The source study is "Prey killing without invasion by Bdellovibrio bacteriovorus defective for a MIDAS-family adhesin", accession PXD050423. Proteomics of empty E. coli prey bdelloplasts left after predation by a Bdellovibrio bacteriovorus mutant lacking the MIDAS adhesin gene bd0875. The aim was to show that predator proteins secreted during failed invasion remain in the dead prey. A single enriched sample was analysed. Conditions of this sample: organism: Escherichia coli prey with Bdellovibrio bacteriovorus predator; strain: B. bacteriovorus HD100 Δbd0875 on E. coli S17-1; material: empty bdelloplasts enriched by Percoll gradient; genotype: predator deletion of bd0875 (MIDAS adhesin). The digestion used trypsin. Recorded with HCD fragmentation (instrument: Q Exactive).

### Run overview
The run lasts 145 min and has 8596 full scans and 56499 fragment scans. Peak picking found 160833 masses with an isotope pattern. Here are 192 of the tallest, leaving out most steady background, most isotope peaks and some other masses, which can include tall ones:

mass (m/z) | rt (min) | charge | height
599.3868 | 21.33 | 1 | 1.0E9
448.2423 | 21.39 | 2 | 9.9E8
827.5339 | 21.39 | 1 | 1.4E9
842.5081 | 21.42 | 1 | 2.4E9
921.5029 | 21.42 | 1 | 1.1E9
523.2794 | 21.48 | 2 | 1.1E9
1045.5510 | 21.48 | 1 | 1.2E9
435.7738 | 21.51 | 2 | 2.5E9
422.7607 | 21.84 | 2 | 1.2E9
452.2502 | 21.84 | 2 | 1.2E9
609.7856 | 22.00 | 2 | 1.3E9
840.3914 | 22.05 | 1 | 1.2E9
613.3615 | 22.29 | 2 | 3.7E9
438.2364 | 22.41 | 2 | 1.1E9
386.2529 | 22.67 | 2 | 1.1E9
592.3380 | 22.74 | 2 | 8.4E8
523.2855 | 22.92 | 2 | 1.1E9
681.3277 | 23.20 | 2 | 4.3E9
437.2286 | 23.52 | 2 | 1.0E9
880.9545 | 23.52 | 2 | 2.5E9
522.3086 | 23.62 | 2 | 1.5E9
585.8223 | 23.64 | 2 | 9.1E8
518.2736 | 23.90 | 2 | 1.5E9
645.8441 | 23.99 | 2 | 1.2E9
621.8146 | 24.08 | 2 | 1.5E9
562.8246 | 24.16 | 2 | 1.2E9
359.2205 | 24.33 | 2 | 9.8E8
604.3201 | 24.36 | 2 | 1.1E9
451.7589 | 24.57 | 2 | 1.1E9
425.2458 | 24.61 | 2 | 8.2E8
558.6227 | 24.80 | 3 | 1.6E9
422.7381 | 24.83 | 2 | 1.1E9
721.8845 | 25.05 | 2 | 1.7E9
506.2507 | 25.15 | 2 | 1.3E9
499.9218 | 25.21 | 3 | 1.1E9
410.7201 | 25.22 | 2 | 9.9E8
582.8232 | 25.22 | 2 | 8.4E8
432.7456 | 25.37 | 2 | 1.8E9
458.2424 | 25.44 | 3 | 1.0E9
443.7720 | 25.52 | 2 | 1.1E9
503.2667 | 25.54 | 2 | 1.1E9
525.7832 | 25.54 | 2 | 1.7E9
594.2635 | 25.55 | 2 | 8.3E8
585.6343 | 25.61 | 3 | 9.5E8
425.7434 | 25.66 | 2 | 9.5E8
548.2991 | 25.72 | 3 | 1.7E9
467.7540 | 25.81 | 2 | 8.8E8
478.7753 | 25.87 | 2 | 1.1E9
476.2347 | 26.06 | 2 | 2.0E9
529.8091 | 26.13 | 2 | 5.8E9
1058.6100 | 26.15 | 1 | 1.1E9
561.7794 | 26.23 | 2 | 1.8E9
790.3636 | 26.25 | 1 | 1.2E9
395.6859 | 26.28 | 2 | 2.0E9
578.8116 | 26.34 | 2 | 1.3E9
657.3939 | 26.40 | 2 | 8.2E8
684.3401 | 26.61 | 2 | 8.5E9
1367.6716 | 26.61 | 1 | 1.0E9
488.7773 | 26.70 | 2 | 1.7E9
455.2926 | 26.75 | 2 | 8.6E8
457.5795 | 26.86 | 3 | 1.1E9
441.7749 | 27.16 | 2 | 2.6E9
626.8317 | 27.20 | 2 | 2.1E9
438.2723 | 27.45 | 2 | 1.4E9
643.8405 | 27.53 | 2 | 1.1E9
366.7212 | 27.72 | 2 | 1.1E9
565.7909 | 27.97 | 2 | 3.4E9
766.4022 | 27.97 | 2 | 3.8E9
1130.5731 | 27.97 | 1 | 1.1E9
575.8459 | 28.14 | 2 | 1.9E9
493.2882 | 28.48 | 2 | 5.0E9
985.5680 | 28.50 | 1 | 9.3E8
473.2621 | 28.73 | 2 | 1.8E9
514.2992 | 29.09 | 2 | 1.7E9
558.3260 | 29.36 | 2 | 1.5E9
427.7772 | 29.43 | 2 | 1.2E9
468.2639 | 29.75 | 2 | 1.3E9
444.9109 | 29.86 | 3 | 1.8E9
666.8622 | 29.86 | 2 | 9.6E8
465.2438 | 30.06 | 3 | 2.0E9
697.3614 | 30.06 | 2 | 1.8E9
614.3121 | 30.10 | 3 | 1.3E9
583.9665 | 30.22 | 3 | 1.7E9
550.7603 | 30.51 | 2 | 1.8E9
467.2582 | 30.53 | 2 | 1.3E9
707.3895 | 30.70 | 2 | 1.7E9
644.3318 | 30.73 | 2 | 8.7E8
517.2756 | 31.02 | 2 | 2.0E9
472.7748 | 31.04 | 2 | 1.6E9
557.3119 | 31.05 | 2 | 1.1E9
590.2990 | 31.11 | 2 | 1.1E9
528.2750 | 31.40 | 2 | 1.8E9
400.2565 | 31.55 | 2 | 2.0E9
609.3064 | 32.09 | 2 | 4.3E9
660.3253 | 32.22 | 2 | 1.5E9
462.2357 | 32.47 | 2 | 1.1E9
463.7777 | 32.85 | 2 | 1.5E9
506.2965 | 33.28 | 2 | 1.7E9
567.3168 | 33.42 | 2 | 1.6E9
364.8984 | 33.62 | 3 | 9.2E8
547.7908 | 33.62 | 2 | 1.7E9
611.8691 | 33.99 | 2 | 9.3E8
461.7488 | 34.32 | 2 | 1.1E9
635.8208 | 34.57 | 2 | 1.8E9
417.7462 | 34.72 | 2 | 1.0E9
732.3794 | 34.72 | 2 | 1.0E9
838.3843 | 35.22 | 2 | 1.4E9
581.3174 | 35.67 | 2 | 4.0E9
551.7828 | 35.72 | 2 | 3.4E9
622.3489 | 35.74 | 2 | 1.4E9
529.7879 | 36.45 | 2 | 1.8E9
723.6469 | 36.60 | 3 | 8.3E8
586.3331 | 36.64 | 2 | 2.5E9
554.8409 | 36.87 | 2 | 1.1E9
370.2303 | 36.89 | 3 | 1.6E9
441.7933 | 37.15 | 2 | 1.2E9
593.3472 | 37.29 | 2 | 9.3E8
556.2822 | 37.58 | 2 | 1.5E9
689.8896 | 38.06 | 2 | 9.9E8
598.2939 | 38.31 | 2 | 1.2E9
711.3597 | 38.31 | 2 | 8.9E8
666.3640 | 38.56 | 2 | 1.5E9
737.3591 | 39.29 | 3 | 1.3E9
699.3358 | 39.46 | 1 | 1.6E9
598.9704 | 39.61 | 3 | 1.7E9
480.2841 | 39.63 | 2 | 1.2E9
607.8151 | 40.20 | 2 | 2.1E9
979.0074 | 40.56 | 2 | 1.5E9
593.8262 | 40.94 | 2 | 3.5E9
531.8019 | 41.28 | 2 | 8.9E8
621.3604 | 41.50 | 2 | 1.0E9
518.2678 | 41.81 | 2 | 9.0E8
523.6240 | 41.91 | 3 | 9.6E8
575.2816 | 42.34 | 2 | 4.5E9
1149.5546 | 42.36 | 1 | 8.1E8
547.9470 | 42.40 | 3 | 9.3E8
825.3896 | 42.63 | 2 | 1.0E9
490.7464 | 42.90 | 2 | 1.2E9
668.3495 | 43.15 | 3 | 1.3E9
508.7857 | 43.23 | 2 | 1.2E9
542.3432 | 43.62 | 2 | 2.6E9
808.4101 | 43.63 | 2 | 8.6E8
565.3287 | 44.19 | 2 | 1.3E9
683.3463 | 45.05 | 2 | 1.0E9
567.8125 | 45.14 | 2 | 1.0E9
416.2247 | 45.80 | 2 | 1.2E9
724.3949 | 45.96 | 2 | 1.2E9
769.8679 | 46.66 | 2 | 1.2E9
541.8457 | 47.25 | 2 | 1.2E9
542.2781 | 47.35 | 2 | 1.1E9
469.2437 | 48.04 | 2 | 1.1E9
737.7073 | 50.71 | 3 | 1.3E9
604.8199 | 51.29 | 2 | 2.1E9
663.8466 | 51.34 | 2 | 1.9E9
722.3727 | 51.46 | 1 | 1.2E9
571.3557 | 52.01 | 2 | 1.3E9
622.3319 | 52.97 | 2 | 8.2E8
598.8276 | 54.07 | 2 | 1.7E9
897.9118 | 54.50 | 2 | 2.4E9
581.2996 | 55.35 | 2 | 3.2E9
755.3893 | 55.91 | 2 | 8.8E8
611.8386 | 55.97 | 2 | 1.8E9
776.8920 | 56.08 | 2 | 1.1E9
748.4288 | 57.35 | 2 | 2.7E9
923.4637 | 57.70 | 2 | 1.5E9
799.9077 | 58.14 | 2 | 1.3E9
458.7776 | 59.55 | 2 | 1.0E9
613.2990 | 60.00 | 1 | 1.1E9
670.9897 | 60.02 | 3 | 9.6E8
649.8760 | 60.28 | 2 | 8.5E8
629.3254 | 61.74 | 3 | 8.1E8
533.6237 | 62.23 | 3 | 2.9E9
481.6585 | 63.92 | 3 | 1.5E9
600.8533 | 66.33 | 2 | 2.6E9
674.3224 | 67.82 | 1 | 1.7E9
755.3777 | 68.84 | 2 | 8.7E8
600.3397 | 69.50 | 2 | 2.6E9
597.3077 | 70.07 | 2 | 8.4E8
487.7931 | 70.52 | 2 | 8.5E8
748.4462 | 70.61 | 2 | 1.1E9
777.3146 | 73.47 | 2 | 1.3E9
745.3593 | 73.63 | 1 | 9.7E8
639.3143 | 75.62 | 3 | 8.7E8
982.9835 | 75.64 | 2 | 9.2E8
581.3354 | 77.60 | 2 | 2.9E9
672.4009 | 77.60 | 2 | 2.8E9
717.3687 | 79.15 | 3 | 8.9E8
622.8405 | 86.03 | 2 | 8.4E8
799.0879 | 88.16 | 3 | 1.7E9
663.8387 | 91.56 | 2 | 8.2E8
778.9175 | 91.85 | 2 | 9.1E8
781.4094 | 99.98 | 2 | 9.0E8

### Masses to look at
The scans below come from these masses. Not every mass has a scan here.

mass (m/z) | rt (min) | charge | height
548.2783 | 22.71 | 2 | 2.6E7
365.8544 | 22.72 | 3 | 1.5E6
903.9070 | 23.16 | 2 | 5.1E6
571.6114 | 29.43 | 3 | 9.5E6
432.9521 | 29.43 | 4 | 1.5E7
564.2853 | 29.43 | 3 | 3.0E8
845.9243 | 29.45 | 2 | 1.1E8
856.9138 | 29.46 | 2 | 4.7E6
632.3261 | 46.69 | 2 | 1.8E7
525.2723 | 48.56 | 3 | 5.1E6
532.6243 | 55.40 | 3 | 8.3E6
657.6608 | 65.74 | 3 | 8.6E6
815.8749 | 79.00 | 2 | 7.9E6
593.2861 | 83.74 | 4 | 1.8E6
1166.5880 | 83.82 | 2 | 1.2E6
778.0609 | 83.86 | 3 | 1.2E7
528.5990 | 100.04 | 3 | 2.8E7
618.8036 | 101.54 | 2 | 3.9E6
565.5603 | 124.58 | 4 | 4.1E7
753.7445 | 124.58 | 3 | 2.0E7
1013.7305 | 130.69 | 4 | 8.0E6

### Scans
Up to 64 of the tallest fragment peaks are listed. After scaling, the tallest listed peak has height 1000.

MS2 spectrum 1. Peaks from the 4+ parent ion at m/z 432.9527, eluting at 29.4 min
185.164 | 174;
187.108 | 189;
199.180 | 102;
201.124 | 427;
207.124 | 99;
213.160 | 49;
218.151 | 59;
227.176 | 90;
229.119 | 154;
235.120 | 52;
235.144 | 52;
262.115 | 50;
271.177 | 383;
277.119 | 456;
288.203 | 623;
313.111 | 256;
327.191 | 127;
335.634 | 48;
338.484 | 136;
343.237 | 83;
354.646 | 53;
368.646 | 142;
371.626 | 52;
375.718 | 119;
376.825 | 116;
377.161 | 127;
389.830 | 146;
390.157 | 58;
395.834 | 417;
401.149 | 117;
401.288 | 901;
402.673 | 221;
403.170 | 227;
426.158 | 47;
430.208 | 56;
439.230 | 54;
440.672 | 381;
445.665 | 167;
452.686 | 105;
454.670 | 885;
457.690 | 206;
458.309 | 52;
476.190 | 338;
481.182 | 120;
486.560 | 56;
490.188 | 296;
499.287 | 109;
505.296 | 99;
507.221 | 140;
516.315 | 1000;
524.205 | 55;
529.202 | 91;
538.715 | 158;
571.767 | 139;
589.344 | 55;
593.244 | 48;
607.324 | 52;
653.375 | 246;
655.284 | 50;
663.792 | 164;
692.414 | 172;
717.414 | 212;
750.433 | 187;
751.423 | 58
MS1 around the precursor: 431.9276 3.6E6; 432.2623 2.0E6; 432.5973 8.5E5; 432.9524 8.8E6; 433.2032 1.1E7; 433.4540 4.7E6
Fragment annotation:
  288.203 y2 +LR
  401.288 y3 +I
  516.315 y4 +D
  653.375 y5 +H
  327.191 y5^2+
  750.433 y6 +P
  375.718 y6^2+
  571.767 y10^2+
  486.560 y13^3+ +ISD
  271.177 y2-NH3
  499.287 y4-NH3
  663.792 y12-H2O^2+
Candidate sequences:
1. GDVISDGPEAPHDILR with a calcium ion in place of two protons (+37.947 Da) (unlocalised) (low, 40%)
2. another sequence or form (low, 60%)

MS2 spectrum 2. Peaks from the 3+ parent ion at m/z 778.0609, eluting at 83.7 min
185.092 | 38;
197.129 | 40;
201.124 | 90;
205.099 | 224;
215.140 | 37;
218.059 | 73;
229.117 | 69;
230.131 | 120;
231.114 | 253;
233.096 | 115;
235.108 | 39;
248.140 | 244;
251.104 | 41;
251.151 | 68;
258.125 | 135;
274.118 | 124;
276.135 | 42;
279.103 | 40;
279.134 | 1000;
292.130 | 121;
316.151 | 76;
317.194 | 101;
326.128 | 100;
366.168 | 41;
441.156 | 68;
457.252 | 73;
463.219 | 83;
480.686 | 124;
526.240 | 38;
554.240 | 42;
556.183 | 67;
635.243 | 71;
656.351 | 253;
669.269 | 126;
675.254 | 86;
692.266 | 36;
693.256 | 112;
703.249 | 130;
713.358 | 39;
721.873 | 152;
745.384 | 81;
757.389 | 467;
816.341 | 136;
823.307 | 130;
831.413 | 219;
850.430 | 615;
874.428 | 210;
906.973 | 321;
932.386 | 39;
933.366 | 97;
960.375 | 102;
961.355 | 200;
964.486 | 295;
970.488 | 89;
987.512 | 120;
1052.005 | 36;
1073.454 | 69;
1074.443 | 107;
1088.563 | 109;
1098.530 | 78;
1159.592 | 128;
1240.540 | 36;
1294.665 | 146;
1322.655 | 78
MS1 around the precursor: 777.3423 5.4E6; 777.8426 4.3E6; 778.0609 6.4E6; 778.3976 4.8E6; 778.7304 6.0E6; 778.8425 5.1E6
Fragment annotation:
  457.252 y4
  831.413 y7 +PYN
  987.512 y8 +R
  656.351 y11^2+ +PVQ
  721.873 y12^2+ +M
  757.389 y13^2+ +A
  850.430 y14^2+ +W
  906.973 y15^2+ +L
  964.486 y16^2+ +D
  205.099 b2 +GF
  292.130 b3 +S
  970.488 y8-NH3
  1294.665 y11-NH3
  713.358 y12-NH3^2+
  274.118 b3-H2O
  316.151 int. SID
  463.219 int. FSID
Candidate sequences:
1. GFSIDLWAMPVQRPYNPNAR (high, 99%)
Probably co-isolated: TMYATLEEAIDAAR (2+, m/z 777.88): b2 233.096, y3 317.194, y7 745.384, y8 874.428, y10 1088.563, y11 1159.592, y12 1322.655

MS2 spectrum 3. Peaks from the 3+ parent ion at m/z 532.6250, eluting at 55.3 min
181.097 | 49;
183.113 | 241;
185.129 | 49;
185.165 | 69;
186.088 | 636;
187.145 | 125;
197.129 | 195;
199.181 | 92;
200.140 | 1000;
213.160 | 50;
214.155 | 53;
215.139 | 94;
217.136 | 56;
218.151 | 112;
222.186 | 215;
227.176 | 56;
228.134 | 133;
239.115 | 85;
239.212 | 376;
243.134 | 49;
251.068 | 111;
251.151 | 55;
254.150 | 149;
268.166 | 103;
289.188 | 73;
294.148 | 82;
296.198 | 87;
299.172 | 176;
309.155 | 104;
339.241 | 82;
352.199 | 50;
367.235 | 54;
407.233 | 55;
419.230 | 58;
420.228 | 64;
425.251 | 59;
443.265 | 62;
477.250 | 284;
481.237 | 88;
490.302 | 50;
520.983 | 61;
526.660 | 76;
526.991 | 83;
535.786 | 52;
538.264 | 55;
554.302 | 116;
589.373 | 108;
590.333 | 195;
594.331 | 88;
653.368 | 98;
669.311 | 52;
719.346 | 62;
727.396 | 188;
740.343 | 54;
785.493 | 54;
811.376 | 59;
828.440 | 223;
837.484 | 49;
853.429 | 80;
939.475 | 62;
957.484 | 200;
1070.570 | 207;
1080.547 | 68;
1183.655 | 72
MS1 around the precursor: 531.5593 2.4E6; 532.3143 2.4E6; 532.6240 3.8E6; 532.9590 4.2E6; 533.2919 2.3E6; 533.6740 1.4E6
Fragment annotation:
  218.151 y2 +AK
  289.188 y3 +A
  420.228 y4 +M
  477.250 y5 +G
  590.333 y6 +L
  727.396 y7 +H
  828.440 y8 +T
  957.484 y9 +E
  1070.570 y10 +L
  535.786 y10^2+
  1183.655 y11 +I
  228.134 b2 +NI
  939.475 y9-H2O
  200.140 a2
  299.172 int. IGQ
  352.199 int. THL
Candidate sequences:
1. NIGQILETHLGMAAK (high, 99%)

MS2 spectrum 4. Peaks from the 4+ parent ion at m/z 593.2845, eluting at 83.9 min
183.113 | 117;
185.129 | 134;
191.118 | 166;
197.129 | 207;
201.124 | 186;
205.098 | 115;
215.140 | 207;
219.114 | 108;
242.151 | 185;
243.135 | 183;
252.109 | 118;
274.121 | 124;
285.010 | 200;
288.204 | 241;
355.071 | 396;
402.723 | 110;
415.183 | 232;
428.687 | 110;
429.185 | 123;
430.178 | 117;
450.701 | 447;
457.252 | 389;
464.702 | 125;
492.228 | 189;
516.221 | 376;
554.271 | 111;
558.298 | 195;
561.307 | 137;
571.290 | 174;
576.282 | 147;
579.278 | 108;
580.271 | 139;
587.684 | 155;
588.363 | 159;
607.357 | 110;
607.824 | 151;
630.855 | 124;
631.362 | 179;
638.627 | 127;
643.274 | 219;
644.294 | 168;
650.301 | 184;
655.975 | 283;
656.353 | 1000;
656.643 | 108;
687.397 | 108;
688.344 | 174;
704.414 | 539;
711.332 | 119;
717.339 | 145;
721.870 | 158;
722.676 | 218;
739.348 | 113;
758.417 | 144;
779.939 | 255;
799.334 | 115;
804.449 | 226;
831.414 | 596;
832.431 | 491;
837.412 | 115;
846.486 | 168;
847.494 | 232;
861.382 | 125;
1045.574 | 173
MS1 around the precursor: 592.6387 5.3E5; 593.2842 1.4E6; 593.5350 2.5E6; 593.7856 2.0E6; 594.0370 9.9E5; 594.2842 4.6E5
Fragment annotation:
  457.252 y4
  571.290 y5 +N
  831.414 y7 +PY
  558.298 y9^2+ +QR
  607.824 y10^2+ +V
  656.353 y11^2+ +P
  721.870 y12^2+ +M
  655.975 y16^3+
  722.676 y18^3+ +SI
  205.098 b2 +GF
  554.271 y5-NH3
  717.339 y6-NH3
  274.121 b3-H2O
Candidate sequences:
1. GFSIDLWAMPVQRPYNPNAR + a calcium ion in place of two protons (+37.947 Da) (site open) (low, 40%)
2. another sequence or form (low, 60%)

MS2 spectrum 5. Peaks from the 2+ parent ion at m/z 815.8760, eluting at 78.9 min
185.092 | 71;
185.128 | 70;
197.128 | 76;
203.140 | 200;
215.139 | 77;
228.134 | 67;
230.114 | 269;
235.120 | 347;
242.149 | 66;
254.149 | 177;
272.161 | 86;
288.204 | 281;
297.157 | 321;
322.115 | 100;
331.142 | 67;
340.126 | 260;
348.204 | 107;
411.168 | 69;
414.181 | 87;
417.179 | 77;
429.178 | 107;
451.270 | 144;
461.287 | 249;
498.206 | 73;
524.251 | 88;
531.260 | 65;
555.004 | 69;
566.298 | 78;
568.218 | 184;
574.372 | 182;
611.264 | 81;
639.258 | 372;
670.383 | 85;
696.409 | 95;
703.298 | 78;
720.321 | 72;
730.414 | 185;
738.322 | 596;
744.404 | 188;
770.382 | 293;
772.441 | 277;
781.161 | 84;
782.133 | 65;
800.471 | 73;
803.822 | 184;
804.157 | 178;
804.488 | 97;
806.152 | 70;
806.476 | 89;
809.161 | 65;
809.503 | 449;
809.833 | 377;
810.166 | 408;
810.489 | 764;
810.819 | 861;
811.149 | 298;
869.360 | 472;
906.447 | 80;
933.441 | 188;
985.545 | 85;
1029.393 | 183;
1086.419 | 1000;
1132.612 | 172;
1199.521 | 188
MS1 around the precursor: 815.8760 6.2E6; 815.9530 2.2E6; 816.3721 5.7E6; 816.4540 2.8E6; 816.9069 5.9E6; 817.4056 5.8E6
Fragment annotation:
  203.140 y2 +LA
  340.126 b3 +DSH
  568.218 b5 +PM
  639.258 b6 +A
  738.322 b7 +V
  869.360 b8 +M
  1029.393 b9 +C[Carbamidomethyl]
  1086.419 b10 +G
  1199.521 b11 +I
  185.128 y2-H2O
  322.115 b3-H2O
  720.321 b7-H2O
  611.264 a6
  230.114 int. TGA
  242.149 int. GAL
  254.149 int. GIT-H2O
  272.161 int. GIT
  331.142 int. C[Carbamidomethyl]GI
Candidate sequences:
1. DSHPMAVMC[Carbamidomethyl]GITGALA (high, 99%)

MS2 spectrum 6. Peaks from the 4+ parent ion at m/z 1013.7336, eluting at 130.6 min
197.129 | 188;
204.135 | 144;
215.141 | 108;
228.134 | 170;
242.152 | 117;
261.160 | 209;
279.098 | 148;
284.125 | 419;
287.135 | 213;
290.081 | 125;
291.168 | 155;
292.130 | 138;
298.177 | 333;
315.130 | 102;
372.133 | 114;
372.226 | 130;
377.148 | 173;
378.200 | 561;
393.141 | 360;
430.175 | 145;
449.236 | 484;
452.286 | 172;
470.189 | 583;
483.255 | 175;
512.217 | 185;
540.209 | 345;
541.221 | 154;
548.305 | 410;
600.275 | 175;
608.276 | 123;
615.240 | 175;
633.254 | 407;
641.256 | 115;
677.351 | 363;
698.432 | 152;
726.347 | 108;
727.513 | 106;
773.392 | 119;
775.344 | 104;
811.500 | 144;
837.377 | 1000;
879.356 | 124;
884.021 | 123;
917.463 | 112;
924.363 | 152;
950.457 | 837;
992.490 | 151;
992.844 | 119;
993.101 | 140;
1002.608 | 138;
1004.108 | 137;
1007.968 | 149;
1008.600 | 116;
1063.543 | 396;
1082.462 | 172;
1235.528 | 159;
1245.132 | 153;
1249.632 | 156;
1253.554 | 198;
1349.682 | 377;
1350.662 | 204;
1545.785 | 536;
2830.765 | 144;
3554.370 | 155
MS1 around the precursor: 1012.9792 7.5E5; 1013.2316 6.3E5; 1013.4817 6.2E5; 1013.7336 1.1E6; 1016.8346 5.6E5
Fragment annotation:
  204.135 y2 +GK
  291.168 y3 +S
  378.200 y4 +S
  449.236 y5 +A
  548.305 y6 +V
  677.351 y7 +E
  837.377 y8 +C[Carbamidomethyl]
  950.457 y9 +L
  1063.543 y10 +L
  1349.682 y13 +TGQ
  1545.785 y15 +PV
  773.392 y15^2+
  1350.662 y25^2+
  279.098 b2 +YD
  393.141 b3 +N
  540.209 b4 +F
  1082.462 b9
  879.356 b8-NH3
  1235.528 b11-NH3
  512.217 a4
  197.129 int. PV
  215.141 int. LT
  228.134 int. NL
  242.152 int. QL
  261.160 int. FI
  284.125 int. PAD
  287.135 int. TGQ
  290.081 int. C[Carbamidomethyl]E
  292.130 int. YQ
  298.177 int. TPV
  377.148 int. DNF
  430.175 int. GGEW
  470.189 int. PADGE
  483.255 int. PVTGQ
  633.254 int. PADGEY
Candidate sequences:
1. YDNFIGGEWVAPADGEYYQNLTPVTGQLLC[Carbamidomethyl]EVASSGK selected as M+3 (fairly high, 85%)
2. another sequence or form (very low, 15%)

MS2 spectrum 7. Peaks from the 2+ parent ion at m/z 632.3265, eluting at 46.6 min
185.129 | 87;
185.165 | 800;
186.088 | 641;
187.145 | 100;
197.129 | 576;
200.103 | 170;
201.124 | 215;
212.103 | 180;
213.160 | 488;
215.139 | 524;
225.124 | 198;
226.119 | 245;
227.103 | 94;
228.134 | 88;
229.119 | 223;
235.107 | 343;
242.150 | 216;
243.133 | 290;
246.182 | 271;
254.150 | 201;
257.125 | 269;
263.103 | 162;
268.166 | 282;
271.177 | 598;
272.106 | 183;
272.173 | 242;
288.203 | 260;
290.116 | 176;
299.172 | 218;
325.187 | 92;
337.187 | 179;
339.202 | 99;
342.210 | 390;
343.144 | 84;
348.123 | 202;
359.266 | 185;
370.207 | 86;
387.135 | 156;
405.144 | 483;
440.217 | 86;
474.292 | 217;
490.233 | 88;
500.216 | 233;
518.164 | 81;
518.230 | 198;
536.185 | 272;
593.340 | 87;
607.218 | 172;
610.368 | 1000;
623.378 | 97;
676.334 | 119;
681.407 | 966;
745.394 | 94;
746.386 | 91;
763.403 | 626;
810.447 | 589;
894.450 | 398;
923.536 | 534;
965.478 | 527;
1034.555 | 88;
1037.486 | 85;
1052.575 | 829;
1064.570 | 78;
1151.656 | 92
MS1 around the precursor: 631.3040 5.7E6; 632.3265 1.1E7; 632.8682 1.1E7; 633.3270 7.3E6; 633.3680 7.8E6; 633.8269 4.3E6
Fragment annotation:
  246.182 y2 +VK
  359.266 y3 +I
  474.292 y4 +D
  763.403 y7 +GTM
  894.450 y8 +M
  965.478 y9 +A
  186.088 b3 +GAG
  299.172 b4 +L
  370.207 b5 +A
  745.394 y7-H2O
  271.177 a4
Candidate sequences:
1. GAGLAMGTMDIVK (high, 99%)

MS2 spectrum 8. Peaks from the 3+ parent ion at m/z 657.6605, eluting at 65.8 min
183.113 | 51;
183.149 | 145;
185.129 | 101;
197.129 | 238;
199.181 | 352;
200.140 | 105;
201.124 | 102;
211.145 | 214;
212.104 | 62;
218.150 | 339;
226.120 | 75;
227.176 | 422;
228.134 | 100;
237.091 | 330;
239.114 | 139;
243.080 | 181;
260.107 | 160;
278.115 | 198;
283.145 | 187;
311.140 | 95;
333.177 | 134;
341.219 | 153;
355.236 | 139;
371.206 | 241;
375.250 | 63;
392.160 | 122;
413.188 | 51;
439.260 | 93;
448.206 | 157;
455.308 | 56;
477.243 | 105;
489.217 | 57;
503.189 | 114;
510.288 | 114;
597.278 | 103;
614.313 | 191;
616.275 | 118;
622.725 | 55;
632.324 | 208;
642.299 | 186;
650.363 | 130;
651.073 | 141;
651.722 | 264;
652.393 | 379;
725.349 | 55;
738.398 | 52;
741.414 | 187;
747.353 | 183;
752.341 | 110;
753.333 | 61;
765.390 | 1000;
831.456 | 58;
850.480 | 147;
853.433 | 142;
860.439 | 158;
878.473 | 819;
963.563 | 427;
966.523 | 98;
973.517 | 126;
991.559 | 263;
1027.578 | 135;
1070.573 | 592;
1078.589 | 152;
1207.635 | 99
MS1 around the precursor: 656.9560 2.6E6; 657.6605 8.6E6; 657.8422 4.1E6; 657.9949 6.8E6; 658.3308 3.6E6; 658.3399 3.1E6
Fragment annotation:
  218.150 y2 +AK
  333.177 y3 +D
  448.206 y4 +D
  632.324 y6 +AL
  747.353 y7 +D
  860.439 y8 +I
  973.517 y9 +L
  1070.573 y10 +P
  1207.635 y11 +H
  260.107 b2 +MQ
  200.140 y2-H2O
  201.124 y2-NH3
  614.313 y6-H2O
  243.080 b2-NH3
  278.115 int. GGY
  392.160 int. GGYN
Candidate sequences:
1. MQGGYNIHPLIDALDDAK (high, 99%)

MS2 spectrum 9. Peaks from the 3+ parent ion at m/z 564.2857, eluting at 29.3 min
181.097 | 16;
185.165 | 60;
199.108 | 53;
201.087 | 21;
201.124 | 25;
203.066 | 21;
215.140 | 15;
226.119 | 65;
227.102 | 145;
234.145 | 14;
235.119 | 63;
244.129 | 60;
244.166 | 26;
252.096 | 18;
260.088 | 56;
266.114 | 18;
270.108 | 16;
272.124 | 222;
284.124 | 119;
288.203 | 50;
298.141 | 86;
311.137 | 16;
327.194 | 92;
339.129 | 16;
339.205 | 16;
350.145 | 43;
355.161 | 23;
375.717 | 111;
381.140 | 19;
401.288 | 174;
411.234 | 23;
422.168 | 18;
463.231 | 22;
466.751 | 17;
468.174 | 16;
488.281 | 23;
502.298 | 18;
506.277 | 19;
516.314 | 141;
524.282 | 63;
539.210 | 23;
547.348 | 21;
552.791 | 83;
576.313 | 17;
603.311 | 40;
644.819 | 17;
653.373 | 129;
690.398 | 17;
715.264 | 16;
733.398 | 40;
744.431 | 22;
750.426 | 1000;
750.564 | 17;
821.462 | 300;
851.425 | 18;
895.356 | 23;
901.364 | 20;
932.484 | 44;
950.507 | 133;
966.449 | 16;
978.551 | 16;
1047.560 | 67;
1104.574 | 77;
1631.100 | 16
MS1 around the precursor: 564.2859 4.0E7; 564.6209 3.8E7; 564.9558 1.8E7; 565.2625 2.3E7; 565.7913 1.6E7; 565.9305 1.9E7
Fragment annotation:
  288.203 y2 +LR
  401.288 y3 +I
  516.314 y4 +D
  653.373 y5 +H
  327.194 y5^2+
  750.426 y6 +P
  375.717 y6^2+
  821.462 y7 +A
  411.234 y7^2+
  950.507 y8 +E
  1047.560 y9 +P
  524.282 y9^2+
  1104.574 y10 +G
  552.791 y10^2+
  272.124 b3 +GDV
  733.398 y6-NH3
  466.751 y8-H2O^2+
  644.819 y12-H2O^2+
  244.129 a3
  199.108 int. PE-CO
  201.087 int. EA
  201.124 int. IS
  203.066 int. SD
  227.102 int. PE
  235.119 int. PH
  260.088 int. SDG
  266.114 int. GPE-H2O
  270.108 int. DGP
  284.124 int. GPE
  298.141 int. PEA
  350.145 int. PHD
  355.161 int. GPEA
  463.231 int. PHDI
  576.313 int. PHDIL
Candidate sequences:
1. GDVISDGPEAPHDILR (high, 99%)

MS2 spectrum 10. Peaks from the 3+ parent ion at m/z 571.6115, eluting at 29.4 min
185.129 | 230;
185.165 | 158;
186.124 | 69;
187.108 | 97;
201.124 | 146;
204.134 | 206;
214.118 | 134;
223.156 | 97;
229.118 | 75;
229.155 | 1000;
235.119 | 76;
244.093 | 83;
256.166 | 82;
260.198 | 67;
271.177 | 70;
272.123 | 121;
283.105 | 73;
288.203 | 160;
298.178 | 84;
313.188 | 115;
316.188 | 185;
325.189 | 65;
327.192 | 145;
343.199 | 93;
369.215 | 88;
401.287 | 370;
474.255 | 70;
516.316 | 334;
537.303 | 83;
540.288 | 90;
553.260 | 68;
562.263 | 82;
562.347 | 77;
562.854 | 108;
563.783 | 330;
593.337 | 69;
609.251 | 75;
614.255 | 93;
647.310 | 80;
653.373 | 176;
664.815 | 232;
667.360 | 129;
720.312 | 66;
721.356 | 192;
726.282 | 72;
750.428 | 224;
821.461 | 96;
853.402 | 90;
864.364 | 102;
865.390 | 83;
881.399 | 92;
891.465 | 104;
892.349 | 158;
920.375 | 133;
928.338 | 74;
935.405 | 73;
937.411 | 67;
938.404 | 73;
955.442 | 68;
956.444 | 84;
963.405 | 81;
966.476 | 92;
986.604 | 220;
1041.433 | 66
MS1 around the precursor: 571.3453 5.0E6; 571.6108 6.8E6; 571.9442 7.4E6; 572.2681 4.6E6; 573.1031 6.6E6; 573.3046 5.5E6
Relative to scan 9, the neutral mass is about 21.98 Da heavier. Recurring here: that scan's b3, y2, y3, y4, y5, y5^2+, y6 and y7. Shifted by that mass, divided by the ion's charge: scan 9's y10^2+ to 563.783.
Fragment annotation:
  288.203 y2 +LR
  401.287 y3 +I
  516.316 y4 +D
  653.373 y5 +H
  327.192 y5^2+
  750.428 y6 +P
  821.461 y7 +A
  563.783 y10^2+ +GPE[Cation:Na]
  664.815 y12^2+ +SD
  721.356 y13^2+ +I
  272.123 b3 +GDV
  963.405 b10
  271.177 y2-NH3
  935.405 a10
Candidate sequences:
1. GDVISDGPEAPHDILR with a sodium ion in place of a proton (+21.982 Da) (unlocalised) (fairly high, 90%)

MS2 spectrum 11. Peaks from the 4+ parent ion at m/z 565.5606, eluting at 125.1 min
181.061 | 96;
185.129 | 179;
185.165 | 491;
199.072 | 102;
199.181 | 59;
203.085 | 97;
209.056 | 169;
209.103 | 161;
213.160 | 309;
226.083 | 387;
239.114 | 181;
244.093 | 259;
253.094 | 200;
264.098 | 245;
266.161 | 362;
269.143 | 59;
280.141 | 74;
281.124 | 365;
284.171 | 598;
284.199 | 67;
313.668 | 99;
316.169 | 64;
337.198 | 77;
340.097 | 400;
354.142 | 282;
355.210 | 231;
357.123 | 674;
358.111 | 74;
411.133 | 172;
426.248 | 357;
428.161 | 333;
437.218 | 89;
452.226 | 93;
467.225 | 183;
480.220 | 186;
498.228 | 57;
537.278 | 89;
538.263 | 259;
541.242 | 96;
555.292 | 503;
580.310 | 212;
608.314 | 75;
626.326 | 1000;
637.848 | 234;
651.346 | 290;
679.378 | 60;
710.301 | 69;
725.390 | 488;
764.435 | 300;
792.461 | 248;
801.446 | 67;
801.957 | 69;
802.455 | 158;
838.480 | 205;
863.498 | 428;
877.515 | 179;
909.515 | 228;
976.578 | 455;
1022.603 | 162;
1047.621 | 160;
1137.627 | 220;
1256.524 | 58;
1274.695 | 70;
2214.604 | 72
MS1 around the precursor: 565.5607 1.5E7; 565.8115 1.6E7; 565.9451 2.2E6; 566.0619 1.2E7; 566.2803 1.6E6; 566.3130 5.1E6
Fragment annotation:
  284.171 y2 +HK
  355.210 y3 +A
  426.248 y4 +A
  555.292 y5 +E
  626.326 y6 +A
  313.668 y6^2+
  725.390 y7 +V
  838.480 y8 +L
  909.515 y9 +A
  1022.603 y10 +L
  1137.627 y11 +D
  1274.695 y12 +H
  637.848 y12^2+
  801.446 y15^2+ +LIT
  244.093 b2 +EN
  266.161 y2-H2O
  337.198 y3-H2O
  537.278 y5-H2O
  538.263 y5-NH3
  269.143 y5-H2O^2+
  608.314 y6-H2O
  792.461 y15-H2O^2+
  226.083 b2-H2O
  357.123 b3-H2O
  358.111 b3-NH3
  428.161 b4-H2O
  541.242 b5-H2O
  185.129 int. AL
  185.165 int. LV-CO
  203.085 int. MA
  209.103 int. AH
  213.160 int. LV
  239.114 int. TH
  253.094 int. HD
  280.141 int. AAH
  284.199 int. ALV
  316.169 int. MAL
  354.142 int. THD
  437.218 int. HDLA
  467.225 int. ITHD
Candidate sequences:
1. ENMALVLITHDLALVAEAAHK (high, 99%)

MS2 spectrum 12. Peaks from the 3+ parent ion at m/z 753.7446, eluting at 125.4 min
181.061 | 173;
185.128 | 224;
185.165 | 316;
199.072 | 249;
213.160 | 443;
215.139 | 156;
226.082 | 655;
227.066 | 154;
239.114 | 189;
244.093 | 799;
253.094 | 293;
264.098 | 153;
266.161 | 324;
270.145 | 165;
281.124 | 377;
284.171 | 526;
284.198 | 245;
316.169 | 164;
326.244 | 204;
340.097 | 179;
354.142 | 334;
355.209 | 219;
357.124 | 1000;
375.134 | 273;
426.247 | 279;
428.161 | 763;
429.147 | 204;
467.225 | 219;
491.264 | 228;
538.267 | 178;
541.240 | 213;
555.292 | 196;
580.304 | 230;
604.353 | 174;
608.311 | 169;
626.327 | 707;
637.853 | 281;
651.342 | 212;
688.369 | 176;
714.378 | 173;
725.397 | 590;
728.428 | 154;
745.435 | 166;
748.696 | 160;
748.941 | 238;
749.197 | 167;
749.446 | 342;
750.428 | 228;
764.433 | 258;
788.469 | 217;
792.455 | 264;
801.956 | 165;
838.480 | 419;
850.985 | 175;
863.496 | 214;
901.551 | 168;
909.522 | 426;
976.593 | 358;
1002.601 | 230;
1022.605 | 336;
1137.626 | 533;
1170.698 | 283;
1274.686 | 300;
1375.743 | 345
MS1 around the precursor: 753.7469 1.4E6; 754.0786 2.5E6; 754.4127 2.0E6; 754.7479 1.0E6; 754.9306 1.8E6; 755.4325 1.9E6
Same neutral mass as scan 11, at another charge and at about the same time. Shared peaks include scan 11's y6, y7, y8, y9, y10, y11, y12 and y12^2+.
Fragment annotation:
  284.171 y2 +HK
  355.209 y3 +A
  426.247 y4 +A
  555.292 y5 +E
  626.327 y6 +A
  725.397 y7 +V
  838.480 y8 +L
  909.522 y9 +A
  1022.605 y10 +L
  1137.626 y11 +D
  1274.686 y12 +H
  637.853 y12^2+
  1375.743 y13 +T
  688.369 y13^2+
  850.985 y16^2+ +VLI
  244.093 b2 +EN
  375.134 b3 +M
  266.161 y2-H2O
  538.267 y5-NH3
  608.311 y6-H2O
  792.455 y15-H2O^2+
  226.082 b2-H2O
  227.066 b2-NH3
  357.124 b3-H2O
  428.161 b4-H2O
  429.147 b4-NH3
  541.240 b5-H2O
  185.128 int. AL
  185.165 int. LV-CO
  213.160 int. LV
  215.139 int. IT
  239.114 int. TH
  253.094 int. HD
  284.198 int. ALV
  316.169 int. MAL
  326.244 int. LVL
  354.142 int. THD
  467.225 int. ITHD
Candidate sequences:
1. ENMALVLITHDLALVAEAAHK (high, 99%)

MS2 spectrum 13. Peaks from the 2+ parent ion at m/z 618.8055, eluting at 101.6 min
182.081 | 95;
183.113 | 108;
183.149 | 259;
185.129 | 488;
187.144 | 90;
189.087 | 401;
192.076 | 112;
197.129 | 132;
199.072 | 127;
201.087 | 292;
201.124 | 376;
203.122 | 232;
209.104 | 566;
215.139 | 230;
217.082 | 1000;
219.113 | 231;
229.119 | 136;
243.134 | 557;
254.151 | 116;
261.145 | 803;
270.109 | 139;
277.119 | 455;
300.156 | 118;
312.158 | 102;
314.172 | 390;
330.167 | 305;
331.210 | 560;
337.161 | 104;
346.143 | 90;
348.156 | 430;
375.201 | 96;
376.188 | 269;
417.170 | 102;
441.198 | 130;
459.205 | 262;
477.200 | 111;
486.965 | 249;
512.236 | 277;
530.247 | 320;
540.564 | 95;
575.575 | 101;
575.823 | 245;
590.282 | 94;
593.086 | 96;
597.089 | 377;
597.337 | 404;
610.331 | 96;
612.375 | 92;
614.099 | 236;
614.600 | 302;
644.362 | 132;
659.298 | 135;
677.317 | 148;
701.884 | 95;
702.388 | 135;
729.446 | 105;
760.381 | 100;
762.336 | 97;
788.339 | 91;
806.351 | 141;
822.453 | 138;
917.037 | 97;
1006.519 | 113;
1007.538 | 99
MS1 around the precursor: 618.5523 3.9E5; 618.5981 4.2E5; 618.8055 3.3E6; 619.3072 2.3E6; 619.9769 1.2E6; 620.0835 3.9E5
Fragment annotation:
  261.145 y2 +LE
  217.082 b2 +SE
  330.167 b3 +L
  459.205 b4 +E
  530.247 b5 +A
  677.317 b6 +F
  806.351 b7 +E
  243.134 y2-H2O
  314.172 y3-H2O
  760.381 y7-H2O
  199.072 b2-H2O
  312.158 b3-H2O
  441.198 b4-H2O
  512.236 b5-H2O
  659.298 b6-H2O
  788.339 b7-H2O
  189.087 a2
  300.156 int. EVA
  348.156 int. EAF
  376.188 int. FEV
  477.200 int. EAFE
Candidate sequences:
1. SELEAFEVALE (high, 99%)

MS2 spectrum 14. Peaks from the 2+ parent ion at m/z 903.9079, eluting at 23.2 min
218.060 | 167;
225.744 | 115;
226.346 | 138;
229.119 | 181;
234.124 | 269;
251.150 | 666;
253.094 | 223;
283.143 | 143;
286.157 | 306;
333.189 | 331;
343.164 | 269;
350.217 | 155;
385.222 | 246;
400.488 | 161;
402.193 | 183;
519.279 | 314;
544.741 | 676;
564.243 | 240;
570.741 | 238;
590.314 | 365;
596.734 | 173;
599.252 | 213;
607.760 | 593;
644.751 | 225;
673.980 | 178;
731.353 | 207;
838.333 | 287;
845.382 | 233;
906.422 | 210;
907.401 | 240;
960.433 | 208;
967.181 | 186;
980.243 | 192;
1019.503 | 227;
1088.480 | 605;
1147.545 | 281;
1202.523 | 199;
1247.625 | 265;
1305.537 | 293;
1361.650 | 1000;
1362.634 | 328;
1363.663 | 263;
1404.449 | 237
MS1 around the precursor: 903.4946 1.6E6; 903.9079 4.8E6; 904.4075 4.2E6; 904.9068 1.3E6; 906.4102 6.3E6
Fragment annotation:
  251.150 b2 +LH
  350.217 b3 +V
  731.353 b6 +HDE
  845.382 b7 +N
  1088.480 b9 +NE
  544.741 b9^2+
  1305.537 b11 +C[Carbamidomethyl]G
  644.751 b11-NH3^2+
Candidate sequences:
1. LHVHDENNEC[Carbamidomethyl]GIGDVV (medium, 75%)
2. another sequence or form (very low, 25%)

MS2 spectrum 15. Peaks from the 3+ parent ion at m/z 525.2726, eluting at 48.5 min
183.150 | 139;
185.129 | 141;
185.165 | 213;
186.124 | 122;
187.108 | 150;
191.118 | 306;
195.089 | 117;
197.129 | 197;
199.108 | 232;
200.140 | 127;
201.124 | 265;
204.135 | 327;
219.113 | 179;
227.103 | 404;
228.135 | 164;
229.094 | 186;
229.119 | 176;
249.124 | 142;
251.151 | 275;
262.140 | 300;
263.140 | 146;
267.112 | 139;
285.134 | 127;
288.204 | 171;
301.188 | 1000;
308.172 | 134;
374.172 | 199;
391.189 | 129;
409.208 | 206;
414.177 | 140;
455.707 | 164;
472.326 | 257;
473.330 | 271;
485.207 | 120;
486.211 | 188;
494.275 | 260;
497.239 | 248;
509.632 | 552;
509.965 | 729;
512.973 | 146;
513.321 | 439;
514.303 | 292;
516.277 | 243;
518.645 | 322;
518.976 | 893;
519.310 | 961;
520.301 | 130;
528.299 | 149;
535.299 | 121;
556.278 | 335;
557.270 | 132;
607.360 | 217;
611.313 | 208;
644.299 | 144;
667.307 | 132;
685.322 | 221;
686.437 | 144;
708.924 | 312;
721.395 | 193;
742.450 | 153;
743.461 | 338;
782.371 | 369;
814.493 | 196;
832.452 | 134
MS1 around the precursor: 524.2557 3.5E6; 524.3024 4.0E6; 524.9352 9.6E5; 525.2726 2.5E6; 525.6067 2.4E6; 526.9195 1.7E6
Fragment annotation:
  262.140 y2 +DK
  409.208 y3 +F
  556.278 y4 +F
  685.322 y5 +E
  782.371 y6 +P
  187.108 b2 +SV
  494.275 b5 +LHG
  607.360 b6 +I
  721.395 b7 +N
  667.307 y5-H2O
Candidate sequences:
1. SVLHGINAPEFFDK (fairly high, 90%)

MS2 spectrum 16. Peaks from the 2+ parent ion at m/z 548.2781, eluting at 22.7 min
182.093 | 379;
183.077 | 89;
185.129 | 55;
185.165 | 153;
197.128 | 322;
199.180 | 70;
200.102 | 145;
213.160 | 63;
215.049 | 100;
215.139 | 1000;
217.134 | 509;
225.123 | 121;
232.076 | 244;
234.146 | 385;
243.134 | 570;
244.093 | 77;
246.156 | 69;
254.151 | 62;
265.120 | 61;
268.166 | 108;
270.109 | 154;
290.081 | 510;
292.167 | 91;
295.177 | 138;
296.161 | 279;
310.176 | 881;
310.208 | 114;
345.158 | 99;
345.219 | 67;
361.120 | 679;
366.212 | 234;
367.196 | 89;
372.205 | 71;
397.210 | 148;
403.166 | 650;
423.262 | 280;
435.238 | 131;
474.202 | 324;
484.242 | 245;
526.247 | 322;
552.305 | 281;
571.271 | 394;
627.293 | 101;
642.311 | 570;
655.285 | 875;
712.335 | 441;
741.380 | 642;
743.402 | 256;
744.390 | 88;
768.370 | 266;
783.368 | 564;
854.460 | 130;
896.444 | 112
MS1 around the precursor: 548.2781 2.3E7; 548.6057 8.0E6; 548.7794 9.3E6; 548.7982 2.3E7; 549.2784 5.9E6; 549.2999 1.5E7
Fragment annotation:
  310.176 y2 +YK
  423.262 y3 +L
  552.305 y4 +E
  712.335 y5 +C[Carbamidomethyl]
  783.368 y6 +A
  896.444 y7 +L
  484.242 y8^2+ +A
  200.102 b2 +QA
  292.167 y2-H2O
  182.093 b2-H2O
  183.077 b2-NH3
  295.177 b3-H2O
  296.161 b3-NH3
  366.212 b4-H2O
  367.196 b4-NH3
  526.247 b5-H2O
  655.285 b6-H2O
  768.370 b7-H2O
  345.158 int. LAC[Carbamidomethyl]
  361.120 int. AC[Carbamidomethyl]E
  403.166 int. C[Carbamidomethyl]EL
  474.202 int. LAC[Carbamidomethyl]E
Candidate sequences:
1. QALAC[Carbamidomethyl]ELYK (high, 99%)

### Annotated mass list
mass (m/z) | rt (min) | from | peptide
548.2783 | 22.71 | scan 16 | QALAC[Carbamidomethyl]ELYK
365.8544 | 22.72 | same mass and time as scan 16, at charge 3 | QALAC[Carbamidomethyl]ELYK
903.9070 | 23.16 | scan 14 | LHVHDENNEC[Carbamidomethyl]GIGDVV (uncertain)
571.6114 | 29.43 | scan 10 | GDVISDGPEAPHDILR plus a sodium ion in place of a proton (+21.982 Da), site not determined
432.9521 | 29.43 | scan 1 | GDVISDGPEAPHDILR with a calcium ion in place of two protons (+37.947 Da); the site is not settled (only a guess)
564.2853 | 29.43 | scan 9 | GDVISDGPEAPHDILR
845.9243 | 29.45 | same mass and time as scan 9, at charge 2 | GDVISDGPEAPHDILR
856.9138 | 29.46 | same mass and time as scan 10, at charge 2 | GDVISDGPEAPHDILR plus a sodium ion in place of a proton (+21.982 Da), site not determined
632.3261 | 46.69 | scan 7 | GAGLAMGTMDIVK
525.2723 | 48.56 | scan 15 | SVLHGINAPEFFDK
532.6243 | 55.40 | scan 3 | NIGQILETHLGMAAK
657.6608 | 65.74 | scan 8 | MQGGYNIHPLIDALDDAK
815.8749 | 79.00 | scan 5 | DSHPMAVMC[Carbamidomethyl]GITGALA
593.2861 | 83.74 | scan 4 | GFSIDLWAMPVQRPYNPNAR with a calcium ion in place of two protons (+37.947 Da); the site is not settled (only a guess)
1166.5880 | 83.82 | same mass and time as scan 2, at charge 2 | GFSIDLWAMPVQRPYNPNAR
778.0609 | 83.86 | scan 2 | GFSIDLWAMPVQRPYNPNAR
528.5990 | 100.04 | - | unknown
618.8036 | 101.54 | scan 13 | SELEAFEVALE
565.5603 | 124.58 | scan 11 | ENMALVLITHDLALVAEAAHK
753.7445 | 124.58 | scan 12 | ENMALVLITHDLALVAEAAHK
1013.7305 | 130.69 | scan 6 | YDNFIGGEWVAPADGEYYQNLTPVTGQLLC[Carbamidomethyl]EVASSGK selected as M+3